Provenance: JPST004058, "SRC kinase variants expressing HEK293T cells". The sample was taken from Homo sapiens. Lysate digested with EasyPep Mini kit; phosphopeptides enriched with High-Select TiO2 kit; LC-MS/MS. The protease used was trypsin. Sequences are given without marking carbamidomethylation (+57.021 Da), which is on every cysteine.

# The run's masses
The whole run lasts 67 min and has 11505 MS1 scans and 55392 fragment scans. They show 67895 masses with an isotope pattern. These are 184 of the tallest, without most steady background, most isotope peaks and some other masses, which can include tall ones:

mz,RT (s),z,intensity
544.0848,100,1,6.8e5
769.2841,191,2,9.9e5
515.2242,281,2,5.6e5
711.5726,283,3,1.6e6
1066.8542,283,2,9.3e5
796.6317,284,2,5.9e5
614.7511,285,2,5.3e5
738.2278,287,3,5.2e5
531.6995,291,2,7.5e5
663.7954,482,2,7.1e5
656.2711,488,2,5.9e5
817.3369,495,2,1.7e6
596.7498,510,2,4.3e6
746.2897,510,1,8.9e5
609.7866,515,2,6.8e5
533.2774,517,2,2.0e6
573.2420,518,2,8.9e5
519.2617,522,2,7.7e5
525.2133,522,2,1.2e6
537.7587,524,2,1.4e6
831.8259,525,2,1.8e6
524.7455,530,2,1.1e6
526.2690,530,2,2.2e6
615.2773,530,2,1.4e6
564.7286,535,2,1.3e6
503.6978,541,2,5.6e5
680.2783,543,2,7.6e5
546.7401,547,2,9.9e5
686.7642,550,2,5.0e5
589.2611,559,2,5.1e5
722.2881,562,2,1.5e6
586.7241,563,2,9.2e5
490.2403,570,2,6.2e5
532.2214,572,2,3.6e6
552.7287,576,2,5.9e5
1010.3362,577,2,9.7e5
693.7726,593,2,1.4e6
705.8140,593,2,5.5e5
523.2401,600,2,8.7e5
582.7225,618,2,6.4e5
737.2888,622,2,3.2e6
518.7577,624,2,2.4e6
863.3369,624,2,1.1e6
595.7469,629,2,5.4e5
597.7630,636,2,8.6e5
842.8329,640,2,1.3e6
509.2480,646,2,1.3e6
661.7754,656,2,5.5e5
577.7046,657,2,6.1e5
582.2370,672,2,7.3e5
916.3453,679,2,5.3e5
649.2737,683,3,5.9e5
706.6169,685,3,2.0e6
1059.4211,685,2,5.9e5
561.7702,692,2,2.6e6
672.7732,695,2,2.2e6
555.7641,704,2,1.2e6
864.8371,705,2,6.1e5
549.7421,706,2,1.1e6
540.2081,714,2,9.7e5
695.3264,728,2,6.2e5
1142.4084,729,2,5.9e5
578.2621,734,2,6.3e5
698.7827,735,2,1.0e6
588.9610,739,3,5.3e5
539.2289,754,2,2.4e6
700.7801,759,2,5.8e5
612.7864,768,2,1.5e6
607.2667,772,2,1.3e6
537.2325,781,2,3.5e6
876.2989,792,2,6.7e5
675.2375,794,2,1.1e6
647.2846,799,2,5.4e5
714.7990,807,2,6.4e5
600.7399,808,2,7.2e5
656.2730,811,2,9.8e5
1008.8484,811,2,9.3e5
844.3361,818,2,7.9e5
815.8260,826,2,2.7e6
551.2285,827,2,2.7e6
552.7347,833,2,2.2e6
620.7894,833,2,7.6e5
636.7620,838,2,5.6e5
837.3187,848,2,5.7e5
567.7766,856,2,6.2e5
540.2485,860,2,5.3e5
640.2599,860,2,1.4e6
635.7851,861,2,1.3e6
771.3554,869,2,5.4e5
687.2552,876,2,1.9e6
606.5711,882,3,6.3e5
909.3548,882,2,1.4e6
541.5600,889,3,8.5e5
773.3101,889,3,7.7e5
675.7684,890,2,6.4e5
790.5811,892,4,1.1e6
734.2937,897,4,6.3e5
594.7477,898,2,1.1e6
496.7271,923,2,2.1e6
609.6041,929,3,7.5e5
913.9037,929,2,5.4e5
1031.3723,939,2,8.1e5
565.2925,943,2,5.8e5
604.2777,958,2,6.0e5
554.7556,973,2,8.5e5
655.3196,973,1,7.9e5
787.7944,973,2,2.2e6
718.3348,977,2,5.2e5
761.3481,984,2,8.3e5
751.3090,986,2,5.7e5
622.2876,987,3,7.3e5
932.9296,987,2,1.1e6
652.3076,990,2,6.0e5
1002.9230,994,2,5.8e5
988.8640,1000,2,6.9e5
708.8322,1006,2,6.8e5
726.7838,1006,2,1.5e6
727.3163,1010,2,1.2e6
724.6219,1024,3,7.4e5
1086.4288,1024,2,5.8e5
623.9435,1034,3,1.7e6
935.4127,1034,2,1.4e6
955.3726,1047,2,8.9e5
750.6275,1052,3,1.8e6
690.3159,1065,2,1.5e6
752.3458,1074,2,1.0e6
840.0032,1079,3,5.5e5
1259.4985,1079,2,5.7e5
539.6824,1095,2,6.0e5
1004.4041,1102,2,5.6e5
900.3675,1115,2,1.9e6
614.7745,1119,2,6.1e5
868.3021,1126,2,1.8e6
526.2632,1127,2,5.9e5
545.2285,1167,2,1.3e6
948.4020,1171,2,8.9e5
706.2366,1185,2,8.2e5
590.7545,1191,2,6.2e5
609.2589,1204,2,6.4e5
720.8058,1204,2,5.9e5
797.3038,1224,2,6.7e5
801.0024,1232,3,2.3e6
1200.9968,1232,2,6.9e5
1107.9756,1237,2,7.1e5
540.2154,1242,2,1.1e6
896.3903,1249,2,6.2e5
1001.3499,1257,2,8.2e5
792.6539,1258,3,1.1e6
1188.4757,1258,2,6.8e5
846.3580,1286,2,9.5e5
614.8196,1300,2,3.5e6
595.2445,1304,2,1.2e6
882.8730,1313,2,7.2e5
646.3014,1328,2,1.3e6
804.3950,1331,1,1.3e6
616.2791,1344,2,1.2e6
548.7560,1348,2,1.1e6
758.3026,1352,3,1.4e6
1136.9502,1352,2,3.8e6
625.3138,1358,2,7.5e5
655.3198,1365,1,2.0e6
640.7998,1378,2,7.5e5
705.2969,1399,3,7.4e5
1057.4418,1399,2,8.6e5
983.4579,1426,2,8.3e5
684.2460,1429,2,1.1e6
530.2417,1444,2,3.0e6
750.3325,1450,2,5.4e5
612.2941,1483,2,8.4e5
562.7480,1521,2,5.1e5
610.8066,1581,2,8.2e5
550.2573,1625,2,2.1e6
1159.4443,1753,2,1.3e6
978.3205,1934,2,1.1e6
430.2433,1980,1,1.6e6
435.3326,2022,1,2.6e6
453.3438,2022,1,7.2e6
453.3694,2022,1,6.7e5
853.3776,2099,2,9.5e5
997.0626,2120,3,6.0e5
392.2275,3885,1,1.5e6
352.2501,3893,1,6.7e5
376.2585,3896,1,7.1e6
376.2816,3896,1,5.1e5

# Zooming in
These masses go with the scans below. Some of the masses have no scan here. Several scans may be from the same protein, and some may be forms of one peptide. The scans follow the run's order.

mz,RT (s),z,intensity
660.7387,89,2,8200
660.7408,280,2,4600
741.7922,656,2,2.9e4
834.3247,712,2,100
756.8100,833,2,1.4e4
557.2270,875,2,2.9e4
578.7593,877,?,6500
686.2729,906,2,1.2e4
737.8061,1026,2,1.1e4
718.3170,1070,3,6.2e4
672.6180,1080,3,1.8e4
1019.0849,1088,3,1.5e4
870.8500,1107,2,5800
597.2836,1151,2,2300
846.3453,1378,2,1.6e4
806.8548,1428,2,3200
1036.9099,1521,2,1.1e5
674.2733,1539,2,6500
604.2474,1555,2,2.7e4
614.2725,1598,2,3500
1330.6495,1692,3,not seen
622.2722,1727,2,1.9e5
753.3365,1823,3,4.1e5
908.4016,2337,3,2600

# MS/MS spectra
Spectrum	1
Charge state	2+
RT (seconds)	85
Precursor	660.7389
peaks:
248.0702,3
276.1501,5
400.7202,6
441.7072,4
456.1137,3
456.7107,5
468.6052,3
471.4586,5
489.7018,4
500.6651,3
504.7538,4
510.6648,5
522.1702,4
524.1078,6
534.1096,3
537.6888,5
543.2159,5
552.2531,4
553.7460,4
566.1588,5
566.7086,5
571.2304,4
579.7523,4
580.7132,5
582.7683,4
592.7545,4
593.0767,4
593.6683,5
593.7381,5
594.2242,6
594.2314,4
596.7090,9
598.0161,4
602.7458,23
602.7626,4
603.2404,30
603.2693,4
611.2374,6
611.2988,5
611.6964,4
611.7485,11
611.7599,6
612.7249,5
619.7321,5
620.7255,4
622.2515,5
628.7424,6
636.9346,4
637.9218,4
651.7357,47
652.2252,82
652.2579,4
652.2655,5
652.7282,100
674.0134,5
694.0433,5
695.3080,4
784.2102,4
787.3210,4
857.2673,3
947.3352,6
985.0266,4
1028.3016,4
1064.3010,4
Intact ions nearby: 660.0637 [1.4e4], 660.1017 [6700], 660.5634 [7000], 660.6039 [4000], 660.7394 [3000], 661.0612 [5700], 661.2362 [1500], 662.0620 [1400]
Interpretation: QKM(+15.99)DS(+79.97)DEDEK
Match probability: 0.90
Source protein: Protein IWS1 homolog (IWS1, Q96ST2)
Fragment annotation: 276.15 y(2), 596.71 y(9)²⁺, 611.75 precursor-H3PO4²⁺, 651.74 precursor-H2O²⁺, 652.23 precursor-NH3²⁺, 652.73 precursor-NH3²⁺+i, 784.21 b(6)-NH3, 947.34 b(8)-H3PO4, 1028.30 b(8)-NH3, 1064.30 y(8)

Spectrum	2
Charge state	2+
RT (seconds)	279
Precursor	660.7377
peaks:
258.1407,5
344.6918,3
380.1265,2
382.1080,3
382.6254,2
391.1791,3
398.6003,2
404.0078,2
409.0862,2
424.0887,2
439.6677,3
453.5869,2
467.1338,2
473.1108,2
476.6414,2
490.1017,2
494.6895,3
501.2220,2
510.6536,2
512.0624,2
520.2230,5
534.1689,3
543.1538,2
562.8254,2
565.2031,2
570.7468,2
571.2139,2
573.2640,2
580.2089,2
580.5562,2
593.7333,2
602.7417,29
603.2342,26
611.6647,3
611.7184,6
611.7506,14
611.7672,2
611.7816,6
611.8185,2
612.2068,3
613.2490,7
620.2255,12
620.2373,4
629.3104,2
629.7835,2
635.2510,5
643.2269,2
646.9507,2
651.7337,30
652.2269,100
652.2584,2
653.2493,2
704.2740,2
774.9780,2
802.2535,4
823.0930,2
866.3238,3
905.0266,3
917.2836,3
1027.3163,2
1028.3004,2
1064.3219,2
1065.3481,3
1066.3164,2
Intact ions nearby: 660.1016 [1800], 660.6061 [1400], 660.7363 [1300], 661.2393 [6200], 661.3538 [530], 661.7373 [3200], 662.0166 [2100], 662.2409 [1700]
Interpretation: QKM(+15.99)DS(+79.97)DEDEK
Match probability: 0.99
Source protein: Protein IWS1 homolog (IWS1, Q96ST2)
Fragment annotation: 258.14 y(2)-H2O, 391.18 y(3), 501.22 b(4)-H2O, 520.22 y(4), 611.75 precursor-H3PO4²⁺, 635.25 y(5), 651.73 precursor-H2O²⁺, 652.23 precursor-NH3²⁺, 704.27 y(6)-H3PO4, 802.25 y(6), 917.28 y(7), 1027.32 b(8)-H2O, 1028.30 b(8)-NH3, 1064.32 y(8)

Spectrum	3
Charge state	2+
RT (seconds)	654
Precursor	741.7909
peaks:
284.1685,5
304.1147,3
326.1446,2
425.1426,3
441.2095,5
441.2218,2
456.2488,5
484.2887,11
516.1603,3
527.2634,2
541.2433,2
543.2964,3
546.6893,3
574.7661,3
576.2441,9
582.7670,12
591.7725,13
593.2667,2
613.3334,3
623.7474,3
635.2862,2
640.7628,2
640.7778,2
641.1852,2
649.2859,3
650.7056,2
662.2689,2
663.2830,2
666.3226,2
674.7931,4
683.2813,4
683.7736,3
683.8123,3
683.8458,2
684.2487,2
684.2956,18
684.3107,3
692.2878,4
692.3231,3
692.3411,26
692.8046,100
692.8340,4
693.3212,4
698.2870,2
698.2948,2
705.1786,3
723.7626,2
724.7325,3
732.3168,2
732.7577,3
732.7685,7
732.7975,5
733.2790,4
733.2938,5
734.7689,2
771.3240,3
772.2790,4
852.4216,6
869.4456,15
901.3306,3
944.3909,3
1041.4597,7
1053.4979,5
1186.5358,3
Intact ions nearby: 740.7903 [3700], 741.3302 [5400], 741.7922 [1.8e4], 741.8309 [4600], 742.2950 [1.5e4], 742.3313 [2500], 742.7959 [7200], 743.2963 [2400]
Interpretation: SDES(+79.97)DQQESLHK
Match probability: 0.99
Source protein: Translation initiation factor eIF2B subunit beta (EIF2B2, P49770)
Fragment annotation: 284.17 y(2), 304.11 a(3), 484.29 y(4), 516.16 b(5)-H3PO4, 576.24 y(9)²⁺, 591.77 y(10)-H3PO4²⁺, 613.33 y(5), 640.76 y(10)²⁺, 649.29 y(11)-H3PO4²⁺, 692.80 precursor-H3PO4²⁺, 698.29 y(11)²⁺, 732.80 precursor-H2O²⁺, 733.28 precursor-NH3²⁺, 733.29 precursor-H2O²⁺+i, 772.28 b(7)-H3PO4, 852.42 y(7)-NH3, 869.45 y(7), 901.33 b(8)-H3PO4, 1053.50 y(9)-H3PO4

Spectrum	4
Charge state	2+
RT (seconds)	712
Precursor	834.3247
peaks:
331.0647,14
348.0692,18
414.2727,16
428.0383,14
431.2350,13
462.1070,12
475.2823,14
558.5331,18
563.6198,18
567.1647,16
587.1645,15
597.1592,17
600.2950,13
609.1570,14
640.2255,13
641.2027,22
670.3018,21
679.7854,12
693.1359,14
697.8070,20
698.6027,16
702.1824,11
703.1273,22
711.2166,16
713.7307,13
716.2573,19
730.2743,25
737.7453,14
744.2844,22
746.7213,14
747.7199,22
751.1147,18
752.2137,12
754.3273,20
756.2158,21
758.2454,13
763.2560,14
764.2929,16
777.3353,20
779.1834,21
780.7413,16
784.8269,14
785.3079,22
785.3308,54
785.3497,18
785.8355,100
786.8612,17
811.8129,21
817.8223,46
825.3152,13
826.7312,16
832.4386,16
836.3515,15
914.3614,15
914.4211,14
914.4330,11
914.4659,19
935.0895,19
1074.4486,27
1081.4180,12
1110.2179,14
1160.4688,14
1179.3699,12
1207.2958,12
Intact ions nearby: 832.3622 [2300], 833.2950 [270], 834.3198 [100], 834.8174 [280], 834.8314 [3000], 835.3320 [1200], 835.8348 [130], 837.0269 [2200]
Interpretation: unidentified

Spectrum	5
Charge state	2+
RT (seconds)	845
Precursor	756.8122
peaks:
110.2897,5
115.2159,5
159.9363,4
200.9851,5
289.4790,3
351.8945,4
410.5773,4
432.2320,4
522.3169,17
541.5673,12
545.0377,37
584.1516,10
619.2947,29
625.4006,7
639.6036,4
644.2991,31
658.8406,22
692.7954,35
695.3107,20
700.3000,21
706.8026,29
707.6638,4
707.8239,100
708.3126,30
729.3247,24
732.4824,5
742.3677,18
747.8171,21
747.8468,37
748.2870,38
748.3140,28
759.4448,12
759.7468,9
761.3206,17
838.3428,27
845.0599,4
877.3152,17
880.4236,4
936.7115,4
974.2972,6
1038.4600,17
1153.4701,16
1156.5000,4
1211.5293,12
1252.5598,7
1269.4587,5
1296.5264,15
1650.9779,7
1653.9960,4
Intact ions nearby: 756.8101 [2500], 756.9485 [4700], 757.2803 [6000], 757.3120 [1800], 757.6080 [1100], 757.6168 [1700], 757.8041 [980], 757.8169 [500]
Interpretation: KGNS(+79.97)PNS(+79.97)EPPTPK
Match probability: 0.45
Next best: KGNS(+79.97)PNSEPPT(+79.97)PK 0.15
Source protein: Protein PRRC2A (PRRC2A, P48634), if the peptide is right
Fragment annotation for the leading candidate: 707.82 precursor-H3PO4²⁺, 747.82 precursor-H2O²⁺, 748.29 precursor-NH3²⁺, 748.31 precursor-H2O²⁺+i, 974.30 b(8), 1269.46 b(11)

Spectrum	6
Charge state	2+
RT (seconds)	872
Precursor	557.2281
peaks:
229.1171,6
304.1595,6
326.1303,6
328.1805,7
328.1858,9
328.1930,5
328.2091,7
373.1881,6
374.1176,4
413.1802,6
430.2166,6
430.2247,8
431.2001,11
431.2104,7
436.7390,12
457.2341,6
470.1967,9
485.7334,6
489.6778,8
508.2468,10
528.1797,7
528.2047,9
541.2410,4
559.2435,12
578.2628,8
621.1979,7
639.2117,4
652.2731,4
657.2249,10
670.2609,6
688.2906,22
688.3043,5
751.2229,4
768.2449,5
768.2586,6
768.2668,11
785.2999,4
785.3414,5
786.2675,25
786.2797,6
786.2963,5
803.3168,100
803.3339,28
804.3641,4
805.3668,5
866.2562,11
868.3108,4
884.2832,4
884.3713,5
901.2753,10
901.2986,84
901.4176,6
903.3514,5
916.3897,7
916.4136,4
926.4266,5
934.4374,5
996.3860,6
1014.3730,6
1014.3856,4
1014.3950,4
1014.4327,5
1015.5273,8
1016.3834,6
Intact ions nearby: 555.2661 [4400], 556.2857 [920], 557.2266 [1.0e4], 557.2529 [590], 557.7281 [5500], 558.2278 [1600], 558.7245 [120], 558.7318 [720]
Interpretation: VLDEEGS(+79.97)ER
Match probability: 0.99
Source protein: 17S U2 SnRNP complex component HTATSF1 (HTATSF1, O43719)
Fragment annotation: 229.12 int LD, 304.16 y(2), 328.19 b(3), 373.19 y(3)-H3PO4, 374.12 int DEE, 457.23 b(4), 508.25 precursor-H3PO4²⁺, 528.18 y(4), 559.24 y(5)-H3PO4, 639.21 y(5)-H2O, 657.22 y(5), 688.29 y(6)-H3PO4, 768.26 y(6)-H2O, 786.27 y(6), 803.32 y(7)-H3PO4, 884.28 y(7)-NH3, 901.30 y(7), 916.39 y(8)-H3PO4, 1014.37 y(8)

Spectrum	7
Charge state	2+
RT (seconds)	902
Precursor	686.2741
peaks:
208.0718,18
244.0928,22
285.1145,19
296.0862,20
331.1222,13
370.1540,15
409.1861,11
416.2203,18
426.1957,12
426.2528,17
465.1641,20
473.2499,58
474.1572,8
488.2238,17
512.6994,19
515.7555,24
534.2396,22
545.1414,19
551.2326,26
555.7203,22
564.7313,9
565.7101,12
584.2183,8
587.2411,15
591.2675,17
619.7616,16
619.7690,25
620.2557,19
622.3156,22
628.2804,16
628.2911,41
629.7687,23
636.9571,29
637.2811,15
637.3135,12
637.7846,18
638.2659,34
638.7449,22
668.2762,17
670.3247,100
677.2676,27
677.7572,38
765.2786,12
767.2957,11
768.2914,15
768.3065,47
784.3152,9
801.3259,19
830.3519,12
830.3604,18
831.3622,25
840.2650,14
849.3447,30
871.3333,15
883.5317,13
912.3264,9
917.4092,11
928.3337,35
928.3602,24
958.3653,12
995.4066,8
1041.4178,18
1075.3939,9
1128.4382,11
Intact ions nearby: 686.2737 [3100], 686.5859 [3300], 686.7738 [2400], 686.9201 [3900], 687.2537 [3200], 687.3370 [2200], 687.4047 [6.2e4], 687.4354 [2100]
Interpretation: ENSLCGS(+79.97)APNSR
Match probability: 0.90
Source protein: DNA excision repair protein ERCC-6-like (ERCC6L, Q2NKX8)
Fragment annotation: 244.09 b(2), 331.12 b(3), 426.20 b(4)-H2O, 473.25 y(4), 512.70 y(9)-NH3²⁺, 555.72 y(10)-H2O²⁺, 564.73 y(10)²⁺, 637.28 precursor-H3PO4²⁺, 637.78 precursor-H3PO4²⁺+i, 670.32 y(7)-H3PO4, 677.27 precursor-H2O²⁺, 677.76 precursor-NH3²⁺, 768.31 y(7), 801.33 b(8)-H3PO4, 830.36 y(8)-H3PO4, 928.33 y(8), 1041.42 y(9), 1128.44 y(10)

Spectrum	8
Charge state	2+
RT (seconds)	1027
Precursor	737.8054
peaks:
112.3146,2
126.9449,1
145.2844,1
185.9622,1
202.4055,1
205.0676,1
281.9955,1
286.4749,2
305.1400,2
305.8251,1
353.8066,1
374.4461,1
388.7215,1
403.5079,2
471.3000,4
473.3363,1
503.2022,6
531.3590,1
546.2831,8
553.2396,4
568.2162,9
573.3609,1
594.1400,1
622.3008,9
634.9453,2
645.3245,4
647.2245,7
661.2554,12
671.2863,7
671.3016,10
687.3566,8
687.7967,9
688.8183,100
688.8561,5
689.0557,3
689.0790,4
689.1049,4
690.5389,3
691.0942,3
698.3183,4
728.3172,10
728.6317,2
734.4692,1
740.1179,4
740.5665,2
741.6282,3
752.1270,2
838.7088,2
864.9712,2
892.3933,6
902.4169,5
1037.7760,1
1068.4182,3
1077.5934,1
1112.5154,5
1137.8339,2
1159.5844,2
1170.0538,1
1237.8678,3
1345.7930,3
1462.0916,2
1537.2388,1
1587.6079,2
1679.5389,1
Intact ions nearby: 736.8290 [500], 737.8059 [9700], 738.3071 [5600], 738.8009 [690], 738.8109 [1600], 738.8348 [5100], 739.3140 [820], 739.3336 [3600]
Interpretation: GRCETSAS(+79.97)ELER
Match probability: 0.30
Next best: GRCETS(+79.97)ASELER 0.20; GRCET(+79.97)SASELER 0.10
Source protein: Reduced folate transporter (SLC19A1, P41440), if the peptide is right
Fragment annotation for the leading candidate: 503.20 b(4), 546.28 y(4), 688.82 precursor-H3PO4²⁺

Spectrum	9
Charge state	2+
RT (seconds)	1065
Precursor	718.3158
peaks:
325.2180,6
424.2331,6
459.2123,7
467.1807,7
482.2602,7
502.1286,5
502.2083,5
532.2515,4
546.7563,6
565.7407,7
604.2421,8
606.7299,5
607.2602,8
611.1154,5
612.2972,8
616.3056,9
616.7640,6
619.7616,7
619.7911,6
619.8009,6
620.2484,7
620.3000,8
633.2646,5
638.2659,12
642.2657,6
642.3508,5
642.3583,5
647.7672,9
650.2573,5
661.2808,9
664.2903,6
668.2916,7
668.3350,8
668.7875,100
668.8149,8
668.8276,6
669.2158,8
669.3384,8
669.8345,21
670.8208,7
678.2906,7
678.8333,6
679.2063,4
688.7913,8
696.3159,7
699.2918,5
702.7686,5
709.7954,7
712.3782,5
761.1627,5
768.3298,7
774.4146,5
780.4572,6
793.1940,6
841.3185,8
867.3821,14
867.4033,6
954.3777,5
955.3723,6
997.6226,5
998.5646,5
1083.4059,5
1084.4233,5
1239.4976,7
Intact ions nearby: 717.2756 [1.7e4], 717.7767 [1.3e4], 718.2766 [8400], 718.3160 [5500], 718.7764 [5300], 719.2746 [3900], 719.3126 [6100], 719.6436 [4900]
Interpretation: VPGVENSDS(+79.97)PAQR
Match probability: 0.99
Source protein: Protein phosphatase 1 regulatory subunit 12C (PPP1R12C, Q9BZL4)
Fragment annotation: 482.26 b(5), 619.79 y(12)-H3PO4²⁺, 620.25 y(11)²⁺, 638.27 y(5), 668.79 y(12)²⁺, 709.80 precursor-NH3²⁺, 867.38 b(9)-H3PO4, 954.38 y(8), 1083.41 y(9), 1239.50 y(11)

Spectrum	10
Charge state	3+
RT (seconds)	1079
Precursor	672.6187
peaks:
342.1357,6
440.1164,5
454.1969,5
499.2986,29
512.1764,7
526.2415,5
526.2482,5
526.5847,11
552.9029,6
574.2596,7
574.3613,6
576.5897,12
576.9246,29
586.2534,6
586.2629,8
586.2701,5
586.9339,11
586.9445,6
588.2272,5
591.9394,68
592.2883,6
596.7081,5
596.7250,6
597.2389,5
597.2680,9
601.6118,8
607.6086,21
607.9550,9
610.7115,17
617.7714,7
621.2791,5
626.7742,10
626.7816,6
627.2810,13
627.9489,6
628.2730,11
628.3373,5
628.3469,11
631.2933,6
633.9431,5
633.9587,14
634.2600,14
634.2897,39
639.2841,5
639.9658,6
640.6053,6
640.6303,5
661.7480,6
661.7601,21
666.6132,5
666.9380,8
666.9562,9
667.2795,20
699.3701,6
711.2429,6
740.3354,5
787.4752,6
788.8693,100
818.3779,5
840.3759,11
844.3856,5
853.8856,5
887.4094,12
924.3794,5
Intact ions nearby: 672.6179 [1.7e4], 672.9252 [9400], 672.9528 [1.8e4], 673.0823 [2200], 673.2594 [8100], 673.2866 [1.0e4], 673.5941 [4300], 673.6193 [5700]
Interpretation: GSS(+79.97)QPNLSTSHSEQEYGK
Match probability: 0.65
Next best: GS(+79.97)SQPNLSTSHSEQEYGK 0.25
Source protein: Isoform 2 of Epsin-2 (EPN2, O95208-2) (or a close relative)
Fragment annotation for the leading candidate: 342.14 b(4)-H3PO4, 440.12 b(4), 574.26 y(10)-H2O²⁺, 617.77 y(11)-H2O²⁺, 626.77 y(11)²⁺, 627.28 y(11)²⁺+i, 639.97 precursor-H3PO4³⁺, 666.61 precursor-H2O³⁺, 666.94 precursor-NH3³⁺, 740.34 y(13)²⁺, 788.87 y(14)²⁺, 840.38 y(7), 844.39 y(15)-NH3²⁺, 887.41 y(16)-H3PO4²⁺

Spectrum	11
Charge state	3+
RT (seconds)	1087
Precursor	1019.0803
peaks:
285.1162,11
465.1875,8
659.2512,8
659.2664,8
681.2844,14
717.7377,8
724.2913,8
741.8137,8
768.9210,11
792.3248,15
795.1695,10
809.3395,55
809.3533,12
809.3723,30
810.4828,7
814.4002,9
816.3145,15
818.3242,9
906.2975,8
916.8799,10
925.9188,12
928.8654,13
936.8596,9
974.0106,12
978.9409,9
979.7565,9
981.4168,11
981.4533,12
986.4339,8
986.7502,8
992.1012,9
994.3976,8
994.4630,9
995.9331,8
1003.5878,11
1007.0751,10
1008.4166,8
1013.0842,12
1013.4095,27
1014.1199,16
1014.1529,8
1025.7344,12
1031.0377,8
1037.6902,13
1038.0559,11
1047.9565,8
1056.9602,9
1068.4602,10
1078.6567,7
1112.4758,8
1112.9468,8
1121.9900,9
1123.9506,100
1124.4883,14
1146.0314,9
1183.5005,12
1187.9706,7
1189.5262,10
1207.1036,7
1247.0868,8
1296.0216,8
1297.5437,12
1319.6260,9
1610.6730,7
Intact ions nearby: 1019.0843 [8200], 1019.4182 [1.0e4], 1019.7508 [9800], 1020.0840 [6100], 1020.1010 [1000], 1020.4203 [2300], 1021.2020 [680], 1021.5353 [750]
Interpretation: QSSYSQQPYNNQGQQQNMES(+79.97)SGSQGGR
Match probability: 0.20
Next best: QSSYSQQPYNNQGQQQNMESS(+79.97)GSQGGR 0.20; QSSYSQQPYNNQGQQQNMESSGS(+79.97)QGGR 0.15
Source protein: TATA-binding protein-associated factor 2N (TAF15, Q92804), if the peptide is right
Fragment annotation for the leading candidate: 285.12 b(3)-H2O, 659.25 y(12)²⁺, 681.28 b(6), 792.32 b(7)-NH3, 809.34 b(7), 936.86 y(17)²⁺, 986.43 precursor-H3PO4³⁺, 1013.08 precursor-H2O³⁺, 1013.41 precursor-NH3³⁺, 1123.95 y(20)²⁺, 1183.50 b(10), 1187.97 y(21)²⁺, 1297.54 b(11), 1610.67 b(14)

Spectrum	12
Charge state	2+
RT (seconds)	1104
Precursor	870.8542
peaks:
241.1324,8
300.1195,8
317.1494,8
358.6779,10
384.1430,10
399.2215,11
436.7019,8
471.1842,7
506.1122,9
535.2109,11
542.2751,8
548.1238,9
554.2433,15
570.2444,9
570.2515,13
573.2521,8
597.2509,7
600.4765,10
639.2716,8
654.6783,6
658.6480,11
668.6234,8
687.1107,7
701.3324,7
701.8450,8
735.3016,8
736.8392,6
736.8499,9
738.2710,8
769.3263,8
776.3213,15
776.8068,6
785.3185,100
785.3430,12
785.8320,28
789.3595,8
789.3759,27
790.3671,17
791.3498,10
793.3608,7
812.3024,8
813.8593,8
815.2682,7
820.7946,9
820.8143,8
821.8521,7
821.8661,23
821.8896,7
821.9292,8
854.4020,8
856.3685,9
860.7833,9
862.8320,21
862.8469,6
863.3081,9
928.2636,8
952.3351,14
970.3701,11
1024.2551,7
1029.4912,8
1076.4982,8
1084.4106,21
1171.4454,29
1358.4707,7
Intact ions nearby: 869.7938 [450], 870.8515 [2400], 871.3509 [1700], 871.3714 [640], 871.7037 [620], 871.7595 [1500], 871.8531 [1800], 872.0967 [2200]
Interpretation: GNPDSVSNT(+79.97)PEMEQR
Match probability: 0.99
Source protein: Nuclear valosin-containing protein-like (NVL, O15381)
Fragment annotation: 241.13 a(3), 300.12 int PDS, 436.70 y(7)-H3PO4²⁺, 471.18 b(5), 570.25 b(6), 639.27 b(7)-H2O, 776.32 y(13)-H2O²⁺, 776.81 y(13)-NH3²⁺, 785.32 y(13)²⁺, 789.36 y(6), 821.87 precursor-H3PO4²⁺, 952.34 b(9), 970.37 y(7), 1084.41 y(8), 1171.45 y(9)

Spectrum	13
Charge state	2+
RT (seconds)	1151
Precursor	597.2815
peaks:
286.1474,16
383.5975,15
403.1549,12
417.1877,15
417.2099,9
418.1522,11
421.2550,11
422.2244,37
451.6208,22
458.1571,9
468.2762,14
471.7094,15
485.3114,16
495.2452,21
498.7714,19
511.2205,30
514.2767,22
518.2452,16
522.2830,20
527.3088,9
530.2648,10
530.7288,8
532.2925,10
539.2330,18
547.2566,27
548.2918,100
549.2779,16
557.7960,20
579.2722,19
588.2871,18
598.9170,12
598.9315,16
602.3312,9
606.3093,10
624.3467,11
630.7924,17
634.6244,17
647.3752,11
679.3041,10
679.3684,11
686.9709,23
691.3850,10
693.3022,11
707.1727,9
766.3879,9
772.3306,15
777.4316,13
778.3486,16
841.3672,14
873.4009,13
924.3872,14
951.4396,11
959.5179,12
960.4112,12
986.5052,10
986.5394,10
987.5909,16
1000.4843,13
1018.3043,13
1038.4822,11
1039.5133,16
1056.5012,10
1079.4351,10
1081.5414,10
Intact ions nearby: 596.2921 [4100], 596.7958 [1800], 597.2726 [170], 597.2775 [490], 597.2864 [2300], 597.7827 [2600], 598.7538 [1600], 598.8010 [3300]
Interpretation: unidentified

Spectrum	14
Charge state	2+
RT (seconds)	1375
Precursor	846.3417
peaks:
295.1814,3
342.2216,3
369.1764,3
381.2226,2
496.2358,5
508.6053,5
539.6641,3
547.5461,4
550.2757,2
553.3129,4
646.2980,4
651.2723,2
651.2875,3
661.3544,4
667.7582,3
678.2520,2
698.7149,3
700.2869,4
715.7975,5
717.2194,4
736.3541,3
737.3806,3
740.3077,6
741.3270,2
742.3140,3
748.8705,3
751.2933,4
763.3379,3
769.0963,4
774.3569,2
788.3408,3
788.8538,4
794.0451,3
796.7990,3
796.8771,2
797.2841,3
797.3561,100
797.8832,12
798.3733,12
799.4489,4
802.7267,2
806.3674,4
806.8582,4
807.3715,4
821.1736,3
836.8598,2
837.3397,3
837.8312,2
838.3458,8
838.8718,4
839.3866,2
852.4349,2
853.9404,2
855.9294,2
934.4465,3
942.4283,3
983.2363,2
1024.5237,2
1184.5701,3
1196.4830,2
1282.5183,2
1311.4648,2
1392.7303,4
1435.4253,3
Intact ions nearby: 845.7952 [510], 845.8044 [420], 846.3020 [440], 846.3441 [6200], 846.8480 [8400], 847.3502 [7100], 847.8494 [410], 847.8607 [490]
Interpretation: RIVS(+79.97)DGEDEDDSFK
Match probability: 0.90
Source protein: DNA excision repair protein ERCC-6-like (ERCC6L, Q2NKX8)
Fragment annotation: 496.24 y(4), 553.31 b(5)-H3PO4, 651.29 b(5), 740.31 y(6), 797.36 precursor-H3PO4²⁺, 837.34 b(7), 837.83 precursor-NH3²⁺, 1311.46 b(11)

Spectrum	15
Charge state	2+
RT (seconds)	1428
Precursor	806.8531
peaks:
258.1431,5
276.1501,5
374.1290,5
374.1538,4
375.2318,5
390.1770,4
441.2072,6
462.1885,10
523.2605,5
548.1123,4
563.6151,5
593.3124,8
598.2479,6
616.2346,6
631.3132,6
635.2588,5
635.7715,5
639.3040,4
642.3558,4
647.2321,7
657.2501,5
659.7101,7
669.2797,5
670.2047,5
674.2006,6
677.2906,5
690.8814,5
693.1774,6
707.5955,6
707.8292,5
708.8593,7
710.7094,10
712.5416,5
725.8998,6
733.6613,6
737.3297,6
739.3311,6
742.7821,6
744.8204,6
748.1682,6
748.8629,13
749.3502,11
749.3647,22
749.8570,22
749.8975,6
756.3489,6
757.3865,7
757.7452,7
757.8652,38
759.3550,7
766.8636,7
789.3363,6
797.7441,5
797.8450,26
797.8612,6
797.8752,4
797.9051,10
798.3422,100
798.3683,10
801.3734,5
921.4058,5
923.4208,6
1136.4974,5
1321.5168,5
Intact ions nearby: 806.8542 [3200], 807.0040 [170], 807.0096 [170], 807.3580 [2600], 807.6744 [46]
Interpretation: QNFSSQS(+79.97)LEHVEK
Match probability: 0.85
Next best: QNFSS(+79.97)QSLEHVEK 0.05
Source protein: DNA excision repair protein ERCC-6-like (ERCC6L, Q2NKX8)
Fragment annotation for the leading candidate: 258.14 y(2)-H2O, 390.18 b(3), 669.28 b(11)²⁺, 677.29 y(11)-NH3²⁺, 757.87 precursor-H3PO4²⁺, 797.85 precursor-H2O²⁺, 798.34 precursor-NH3²⁺, 921.41 y(7), 1136.50 y(9)

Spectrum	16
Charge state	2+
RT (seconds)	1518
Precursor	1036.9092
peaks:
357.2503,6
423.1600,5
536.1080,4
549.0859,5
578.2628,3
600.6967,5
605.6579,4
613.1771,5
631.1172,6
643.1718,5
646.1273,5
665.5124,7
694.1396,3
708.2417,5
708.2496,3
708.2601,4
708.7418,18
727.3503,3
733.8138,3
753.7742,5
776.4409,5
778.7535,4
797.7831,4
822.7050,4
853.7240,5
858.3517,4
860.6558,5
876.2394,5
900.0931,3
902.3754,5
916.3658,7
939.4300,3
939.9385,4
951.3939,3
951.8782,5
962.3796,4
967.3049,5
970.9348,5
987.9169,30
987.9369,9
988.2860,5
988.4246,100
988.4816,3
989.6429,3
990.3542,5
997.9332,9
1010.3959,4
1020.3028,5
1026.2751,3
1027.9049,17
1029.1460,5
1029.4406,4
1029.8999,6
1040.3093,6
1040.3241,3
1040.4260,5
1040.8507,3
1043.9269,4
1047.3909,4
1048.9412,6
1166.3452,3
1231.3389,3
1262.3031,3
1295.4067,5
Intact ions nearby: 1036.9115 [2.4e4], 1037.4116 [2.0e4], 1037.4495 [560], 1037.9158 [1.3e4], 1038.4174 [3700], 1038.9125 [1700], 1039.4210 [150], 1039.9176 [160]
Interpretation: TASETRSEGS(+79.97)EY(+79.97)EEIPK
Match probability: 0.10
Next best: TASETRS(+79.97)EGS(+79.97)EYEEIPK 0.05; TASETRS(+79.97)EGSEY(+79.97)EEIPK 0.05; T(+79.97)ASETRSEGSEY(+79.97)EEIPK 0.05
Source protein: Protein PRRC2A (PRRC2A, P48634), if the peptide is right
Fragment annotation for the leading candidate: 357.25 y(3), 858.35 y(6), 902.38 b(9)-NH3, 987.92 precursor-H3PO4²⁺, 988.42 b(10)-H3PO4, 1027.90 precursor-H2O²⁺

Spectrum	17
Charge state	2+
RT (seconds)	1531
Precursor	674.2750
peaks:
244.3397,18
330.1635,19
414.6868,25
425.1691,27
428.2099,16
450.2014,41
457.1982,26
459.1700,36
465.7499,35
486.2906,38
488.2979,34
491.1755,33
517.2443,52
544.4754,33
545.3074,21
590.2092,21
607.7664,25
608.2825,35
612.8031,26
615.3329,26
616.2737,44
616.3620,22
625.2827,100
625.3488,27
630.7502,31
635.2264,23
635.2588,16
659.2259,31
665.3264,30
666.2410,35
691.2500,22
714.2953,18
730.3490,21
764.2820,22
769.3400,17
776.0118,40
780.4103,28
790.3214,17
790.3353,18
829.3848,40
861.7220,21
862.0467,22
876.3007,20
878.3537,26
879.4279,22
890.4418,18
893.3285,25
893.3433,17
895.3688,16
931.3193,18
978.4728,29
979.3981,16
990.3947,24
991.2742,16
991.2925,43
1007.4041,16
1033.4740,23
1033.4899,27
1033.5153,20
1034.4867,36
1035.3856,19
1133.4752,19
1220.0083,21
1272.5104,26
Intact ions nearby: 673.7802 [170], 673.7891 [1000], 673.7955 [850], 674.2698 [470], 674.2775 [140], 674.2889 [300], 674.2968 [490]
Interpretation: SEGS(+79.97)EYEEIPK
Match probability: 0.50
Next best: SEGS(+79.97)EYEELPK 0.50
Source protein: Protein PRRC2A (PRRC2A, P48634) (or a close relative)
Fragment annotation for the leading candidate: 486.29 y(4), 517.24 y(9)-H3PO4²⁺, 615.33 y(5), 625.28 precursor-H3PO4²⁺, 630.75 y(10)²⁺, 635.23 b(6)-H3PO4, 764.28 b(7)-H3PO4, 893.33 b(8)-H3PO4, 991.29 b(8), 1033.49 y(9)-H3PO4

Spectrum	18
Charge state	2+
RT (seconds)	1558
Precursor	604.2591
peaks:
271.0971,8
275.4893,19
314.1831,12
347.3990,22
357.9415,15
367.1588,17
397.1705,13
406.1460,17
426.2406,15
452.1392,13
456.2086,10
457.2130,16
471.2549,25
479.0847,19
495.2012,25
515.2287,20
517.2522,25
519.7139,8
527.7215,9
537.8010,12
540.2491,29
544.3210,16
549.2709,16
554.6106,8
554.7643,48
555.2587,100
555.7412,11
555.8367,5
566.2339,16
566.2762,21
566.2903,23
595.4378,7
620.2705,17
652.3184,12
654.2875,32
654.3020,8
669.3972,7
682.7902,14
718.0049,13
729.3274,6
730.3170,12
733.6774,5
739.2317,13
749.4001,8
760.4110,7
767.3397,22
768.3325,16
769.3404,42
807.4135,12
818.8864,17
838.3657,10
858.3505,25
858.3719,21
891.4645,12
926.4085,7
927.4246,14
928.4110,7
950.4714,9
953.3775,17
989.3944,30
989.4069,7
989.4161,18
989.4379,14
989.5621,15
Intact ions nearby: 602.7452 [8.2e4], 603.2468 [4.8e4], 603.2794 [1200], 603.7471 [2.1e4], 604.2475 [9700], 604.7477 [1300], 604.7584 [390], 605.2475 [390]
Interpretation: AFMESSS(+79.97)LQK
Match probability: 0.55
Next best: AFMESS(+79.97)SLQK 0.35; AFMES(+79.97)SSLQK 0.10
Source protein: Tectonic-like complex member MKS1 (MKS1, Q9NXB0)
Fragment annotation for the leading candidate: 495.20 y(8)²⁺, 544.32 y(5)-H3PO4, 555.26 y(4), 566.23 b(5), 729.33 y(6), 858.35 y(7), 989.41 y(8)

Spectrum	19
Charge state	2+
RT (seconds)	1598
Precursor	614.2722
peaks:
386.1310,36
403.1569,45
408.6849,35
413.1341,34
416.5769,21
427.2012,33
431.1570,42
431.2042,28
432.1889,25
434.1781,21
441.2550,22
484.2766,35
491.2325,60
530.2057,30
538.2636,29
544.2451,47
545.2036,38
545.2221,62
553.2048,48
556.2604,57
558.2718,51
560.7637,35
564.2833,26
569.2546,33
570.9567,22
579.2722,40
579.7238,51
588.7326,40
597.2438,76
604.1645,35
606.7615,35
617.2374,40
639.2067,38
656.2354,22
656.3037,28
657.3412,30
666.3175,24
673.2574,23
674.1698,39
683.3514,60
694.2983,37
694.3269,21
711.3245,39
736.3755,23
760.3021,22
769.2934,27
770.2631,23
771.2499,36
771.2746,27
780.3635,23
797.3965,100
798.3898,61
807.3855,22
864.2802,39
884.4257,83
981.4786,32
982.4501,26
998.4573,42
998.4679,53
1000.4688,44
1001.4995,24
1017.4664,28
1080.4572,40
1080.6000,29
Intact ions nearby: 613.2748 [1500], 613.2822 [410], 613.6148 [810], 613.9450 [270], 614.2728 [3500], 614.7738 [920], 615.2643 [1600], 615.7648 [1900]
Interpretation: NN(+0.98)NSNQNFFK
Match probability: 0.50
Next best: N(+0.98)NNSNQNFFK 0.45
Source protein: General vesicular transport factor p115 (USO1, O60763)
Fragment annotation for the leading candidate: 403.16 a(4), 413.13 b(4)-H2O, 431.16 b(4), 441.26 y(3), 491.23 y(8)-NH3²⁺, 538.26 y(4)-NH3, 545.20 b(5), 656.24 b(6)-NH3, 666.32 y(5)-NH3, 673.26 b(6), 683.35 y(5), 769.29 b(7)-H2O, 770.26 b(7)-NH3, 780.36 y(6)-NH3, 797.40 y(6), 884.43 y(7), 998.47 y(8)

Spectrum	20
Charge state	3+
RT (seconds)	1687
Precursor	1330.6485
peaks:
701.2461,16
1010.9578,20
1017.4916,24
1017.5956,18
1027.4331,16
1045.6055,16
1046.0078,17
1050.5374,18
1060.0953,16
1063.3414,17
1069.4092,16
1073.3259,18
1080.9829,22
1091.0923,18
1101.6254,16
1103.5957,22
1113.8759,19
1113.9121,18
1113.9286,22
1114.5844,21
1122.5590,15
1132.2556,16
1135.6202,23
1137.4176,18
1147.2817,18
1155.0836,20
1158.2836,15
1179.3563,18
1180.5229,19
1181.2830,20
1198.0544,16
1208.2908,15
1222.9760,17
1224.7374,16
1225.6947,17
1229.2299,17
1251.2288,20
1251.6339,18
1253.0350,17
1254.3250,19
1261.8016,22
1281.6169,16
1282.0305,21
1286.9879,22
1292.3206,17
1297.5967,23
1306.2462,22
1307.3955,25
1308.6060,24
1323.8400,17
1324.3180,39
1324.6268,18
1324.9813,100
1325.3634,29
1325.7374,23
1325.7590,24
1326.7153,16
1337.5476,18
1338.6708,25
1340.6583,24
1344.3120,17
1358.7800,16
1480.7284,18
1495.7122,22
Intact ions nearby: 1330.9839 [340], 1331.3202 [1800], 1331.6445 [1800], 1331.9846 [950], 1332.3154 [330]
Interpretation: not identified

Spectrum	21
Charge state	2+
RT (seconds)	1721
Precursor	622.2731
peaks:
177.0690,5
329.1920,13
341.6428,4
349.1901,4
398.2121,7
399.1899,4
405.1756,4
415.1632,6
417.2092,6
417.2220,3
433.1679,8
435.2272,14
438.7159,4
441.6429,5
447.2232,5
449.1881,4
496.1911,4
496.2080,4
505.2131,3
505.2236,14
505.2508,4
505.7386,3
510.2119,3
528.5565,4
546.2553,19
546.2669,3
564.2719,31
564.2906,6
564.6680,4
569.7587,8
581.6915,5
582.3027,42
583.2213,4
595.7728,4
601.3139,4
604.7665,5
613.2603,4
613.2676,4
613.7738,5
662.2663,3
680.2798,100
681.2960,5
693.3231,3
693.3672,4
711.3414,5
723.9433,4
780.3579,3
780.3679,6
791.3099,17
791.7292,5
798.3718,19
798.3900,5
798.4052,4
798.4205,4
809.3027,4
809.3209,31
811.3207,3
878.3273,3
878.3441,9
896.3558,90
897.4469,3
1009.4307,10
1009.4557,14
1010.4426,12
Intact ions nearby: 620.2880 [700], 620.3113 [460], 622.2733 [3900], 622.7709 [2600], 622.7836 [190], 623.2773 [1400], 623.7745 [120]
Interpretation: SFLSEPSS(+79.97)PGR
Match probability: 0.99
Source protein: Protein virilizer homolog (VIRMA, Q69YN4)
Fragment annotation: 329.19 y(3), 398.21 y(4)-H3PO4, 417.21 b(4)-H2O, 435.23 b(4), 496.19 y(4), 496.21 y(9)-H2O²⁺, 505.22 y(9)²⁺, 546.26 b(5)-H2O, 564.27 b(5), 569.76 y(10)-H2O²⁺, 582.30 y(6)-H3PO4, 583.22 y(5), 613.27 precursor-H2O²⁺, 613.77 precursor-H2O²⁺+i, 662.27 y(6)-H2O, 680.28 y(6), 711.34 y(7)-H3PO4, 791.31 y(7)-H2O, 798.37 y(8)-H3PO4, 809.32 y(7), 878.34 y(8)-H2O, 896.36 y(8), 1009.43 y(9), 1010.44 y(9)+i

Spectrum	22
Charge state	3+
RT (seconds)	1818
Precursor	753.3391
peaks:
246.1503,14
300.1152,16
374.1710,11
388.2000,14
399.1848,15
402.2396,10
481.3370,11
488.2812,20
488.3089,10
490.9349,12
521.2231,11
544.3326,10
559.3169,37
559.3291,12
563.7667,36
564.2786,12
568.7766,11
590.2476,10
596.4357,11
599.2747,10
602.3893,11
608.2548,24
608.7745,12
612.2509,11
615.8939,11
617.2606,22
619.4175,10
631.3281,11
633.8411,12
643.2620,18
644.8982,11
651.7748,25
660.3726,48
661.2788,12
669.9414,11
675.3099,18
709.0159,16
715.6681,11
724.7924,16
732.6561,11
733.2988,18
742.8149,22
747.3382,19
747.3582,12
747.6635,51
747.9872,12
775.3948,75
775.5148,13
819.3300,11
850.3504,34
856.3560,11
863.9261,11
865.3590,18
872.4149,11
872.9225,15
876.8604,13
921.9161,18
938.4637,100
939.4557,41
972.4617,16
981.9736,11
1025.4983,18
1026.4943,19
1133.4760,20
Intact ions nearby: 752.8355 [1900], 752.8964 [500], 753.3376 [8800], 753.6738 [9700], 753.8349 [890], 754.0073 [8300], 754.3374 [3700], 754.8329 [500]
Interpretation: DTTVISHS(+79.97)PNTSYDTALEAR
Match probability: 0.65
Next best: DTTVIS(+79.97)HSPNTSYDTALEAR 0.20
Source protein: Angiomotin (AMOT, Q4VCS5)
Fragment annotation for the leading candidate: 300.12 b(3)-H2O, 388.20 y(7)²⁺, 399.18 b(4)-H2O, 488.28 y(4), 559.32 y(5), 563.77 y(10)²⁺, 608.25 b(11)-H2O²⁺, 617.26 b(11)²⁺, 651.77 b(12)-H2O²⁺, 660.37 y(6), 733.30 b(13)-H2O²⁺, 747.34 precursor-H2O³⁺, 747.66 precursor-NH3³⁺, 775.39 y(7), 850.35 b(15)²⁺, 856.36 y(15)-NH3²⁺, 872.41 y(16)-H3PO4²⁺, 872.92 y(16)-H3PO4²⁺+i, 876.86 b(16)-H2O²⁺, 938.46 y(8), 972.46 y(18)-H3PO4²⁺, 1025.50 y(9), 1026.49 y(9)+i

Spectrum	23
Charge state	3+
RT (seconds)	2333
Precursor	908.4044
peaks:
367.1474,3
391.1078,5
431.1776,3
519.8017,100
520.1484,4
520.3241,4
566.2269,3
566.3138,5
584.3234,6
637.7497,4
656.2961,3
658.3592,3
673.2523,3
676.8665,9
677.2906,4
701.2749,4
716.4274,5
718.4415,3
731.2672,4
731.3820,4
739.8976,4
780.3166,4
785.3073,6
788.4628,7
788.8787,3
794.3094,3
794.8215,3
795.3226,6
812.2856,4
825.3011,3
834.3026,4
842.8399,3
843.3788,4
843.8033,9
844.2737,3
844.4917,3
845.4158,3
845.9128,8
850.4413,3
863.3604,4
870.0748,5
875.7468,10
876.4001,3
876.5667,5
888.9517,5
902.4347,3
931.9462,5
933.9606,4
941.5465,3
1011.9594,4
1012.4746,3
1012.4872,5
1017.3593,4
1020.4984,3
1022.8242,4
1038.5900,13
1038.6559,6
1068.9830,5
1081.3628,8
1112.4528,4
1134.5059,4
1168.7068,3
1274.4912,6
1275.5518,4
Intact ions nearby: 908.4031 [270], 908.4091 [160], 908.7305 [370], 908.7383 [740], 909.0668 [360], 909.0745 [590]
Interpretation: VDENENCSSLGS(+79.97)PSEPPQTLDLVR
Match probability: 0.60
Next best: VDENENCSS(+79.97)LGSPSEPPQTLDLVR 0.20; VDENENCS(+79.97)SLGSPSEPPQTLDLVR 0.05; VDENENCSSLGSPS(+79.97)EPPQTLDLVR 0.05
Source protein: Regulation of nuclear pre-mRNA domain-containing protein 1A (RPRD1A, Q96P16)
Fragment annotation for the leading candidate: 519.80 y(9)²⁺, 584.32 y(10)²⁺, 701.27 b(6), 716.43 y(6), 844.27 b(7)-NH3, 844.49 y(7), 875.75 precursor-H3PO4³⁺, 931.95 y(17)²⁺, 941.55 y(8), 1011.96 y(18)²⁺, 1017.36 b(9)-H2O, 1038.59 y(9), 1068.98 y(19)²⁺, 1274.49 b(12)-H3PO4

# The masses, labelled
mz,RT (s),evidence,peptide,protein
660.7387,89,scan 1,QKM(+15.99)DS(+79.97)DEDEK,IWS1
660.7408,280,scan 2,QKM(+15.99)DS(+79.97)DEDEK,IWS1
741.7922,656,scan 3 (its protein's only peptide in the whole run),SDES(+79.97)DQQESLHK,EIF2B2 (rests on one peptide)
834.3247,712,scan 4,unassigned,-
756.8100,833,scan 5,KGNS(+79.97)PNS(+79.97)EPPTPK (only a guess),"PRRC2A, if the peptide is right"
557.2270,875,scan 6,VLDEEGS(+79.97)ER,HTATSF1
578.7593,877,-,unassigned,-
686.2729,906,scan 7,ENSLCGS(+79.97)APNSR,ERCC6L
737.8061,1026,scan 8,GRCETSAS(+79.97)ELER (only a guess),"SLC19A1, if the peptide is right"
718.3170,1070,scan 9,VPGVENSDS(+79.97)PAQR,PPP1R12C
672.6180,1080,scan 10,GSS(+79.97)QPNLSTSHSEQEYGK (site uncertain),EPN2 (or a close relative)
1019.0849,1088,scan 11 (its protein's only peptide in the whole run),QSSYSQQPYNNQGQQQNMES(+79.97)SGSQGGR (only a guess),"TAF15, if the peptide is right (rests on one peptide)"
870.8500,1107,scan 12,GNPDSVSNT(+79.97)PEMEQR,NVL
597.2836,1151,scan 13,unassigned,-
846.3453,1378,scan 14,RIVS(+79.97)DGEDEDDSFK,ERCC6L
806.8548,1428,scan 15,QNFSSQS(+79.97)LEHVEK (site uncertain),ERCC6L
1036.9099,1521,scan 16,TASETRSEGS(+79.97)EY(+79.97)EEIPK (only a guess),"PRRC2A, if the peptide is right"
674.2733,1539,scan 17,SEGS(+79.97)EYEEIPK (I or L uncertain),PRRC2A (or a close relative)
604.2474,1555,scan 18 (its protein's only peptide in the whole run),AFMESSS(+79.97)LQK (site uncertain),MKS1 (rests on one peptide)
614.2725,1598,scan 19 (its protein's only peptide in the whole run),NN(+0.98)NSNQNFFK (site uncertain),USO1 (rests on one peptide)
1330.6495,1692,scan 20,unassigned,-
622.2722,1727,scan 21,SFLSEPSS(+79.97)PGR,VIRMA
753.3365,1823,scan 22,DTTVISHS(+79.97)PNTSYDTALEAR (site uncertain),AMOT
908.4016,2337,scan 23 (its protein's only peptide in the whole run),VDENENCSSLGS(+79.97)PSEPPQTLDLVR (site uncertain),RPRD1A (rests on one peptide)

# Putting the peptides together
- Scans 7, 14 and 15: 3 peptides of DNA excision repair protein ERCC-6-like (ERCC6L, Q2NKX8). These scans cover residues 965-989 and 1025-1038 of its 1250 residues.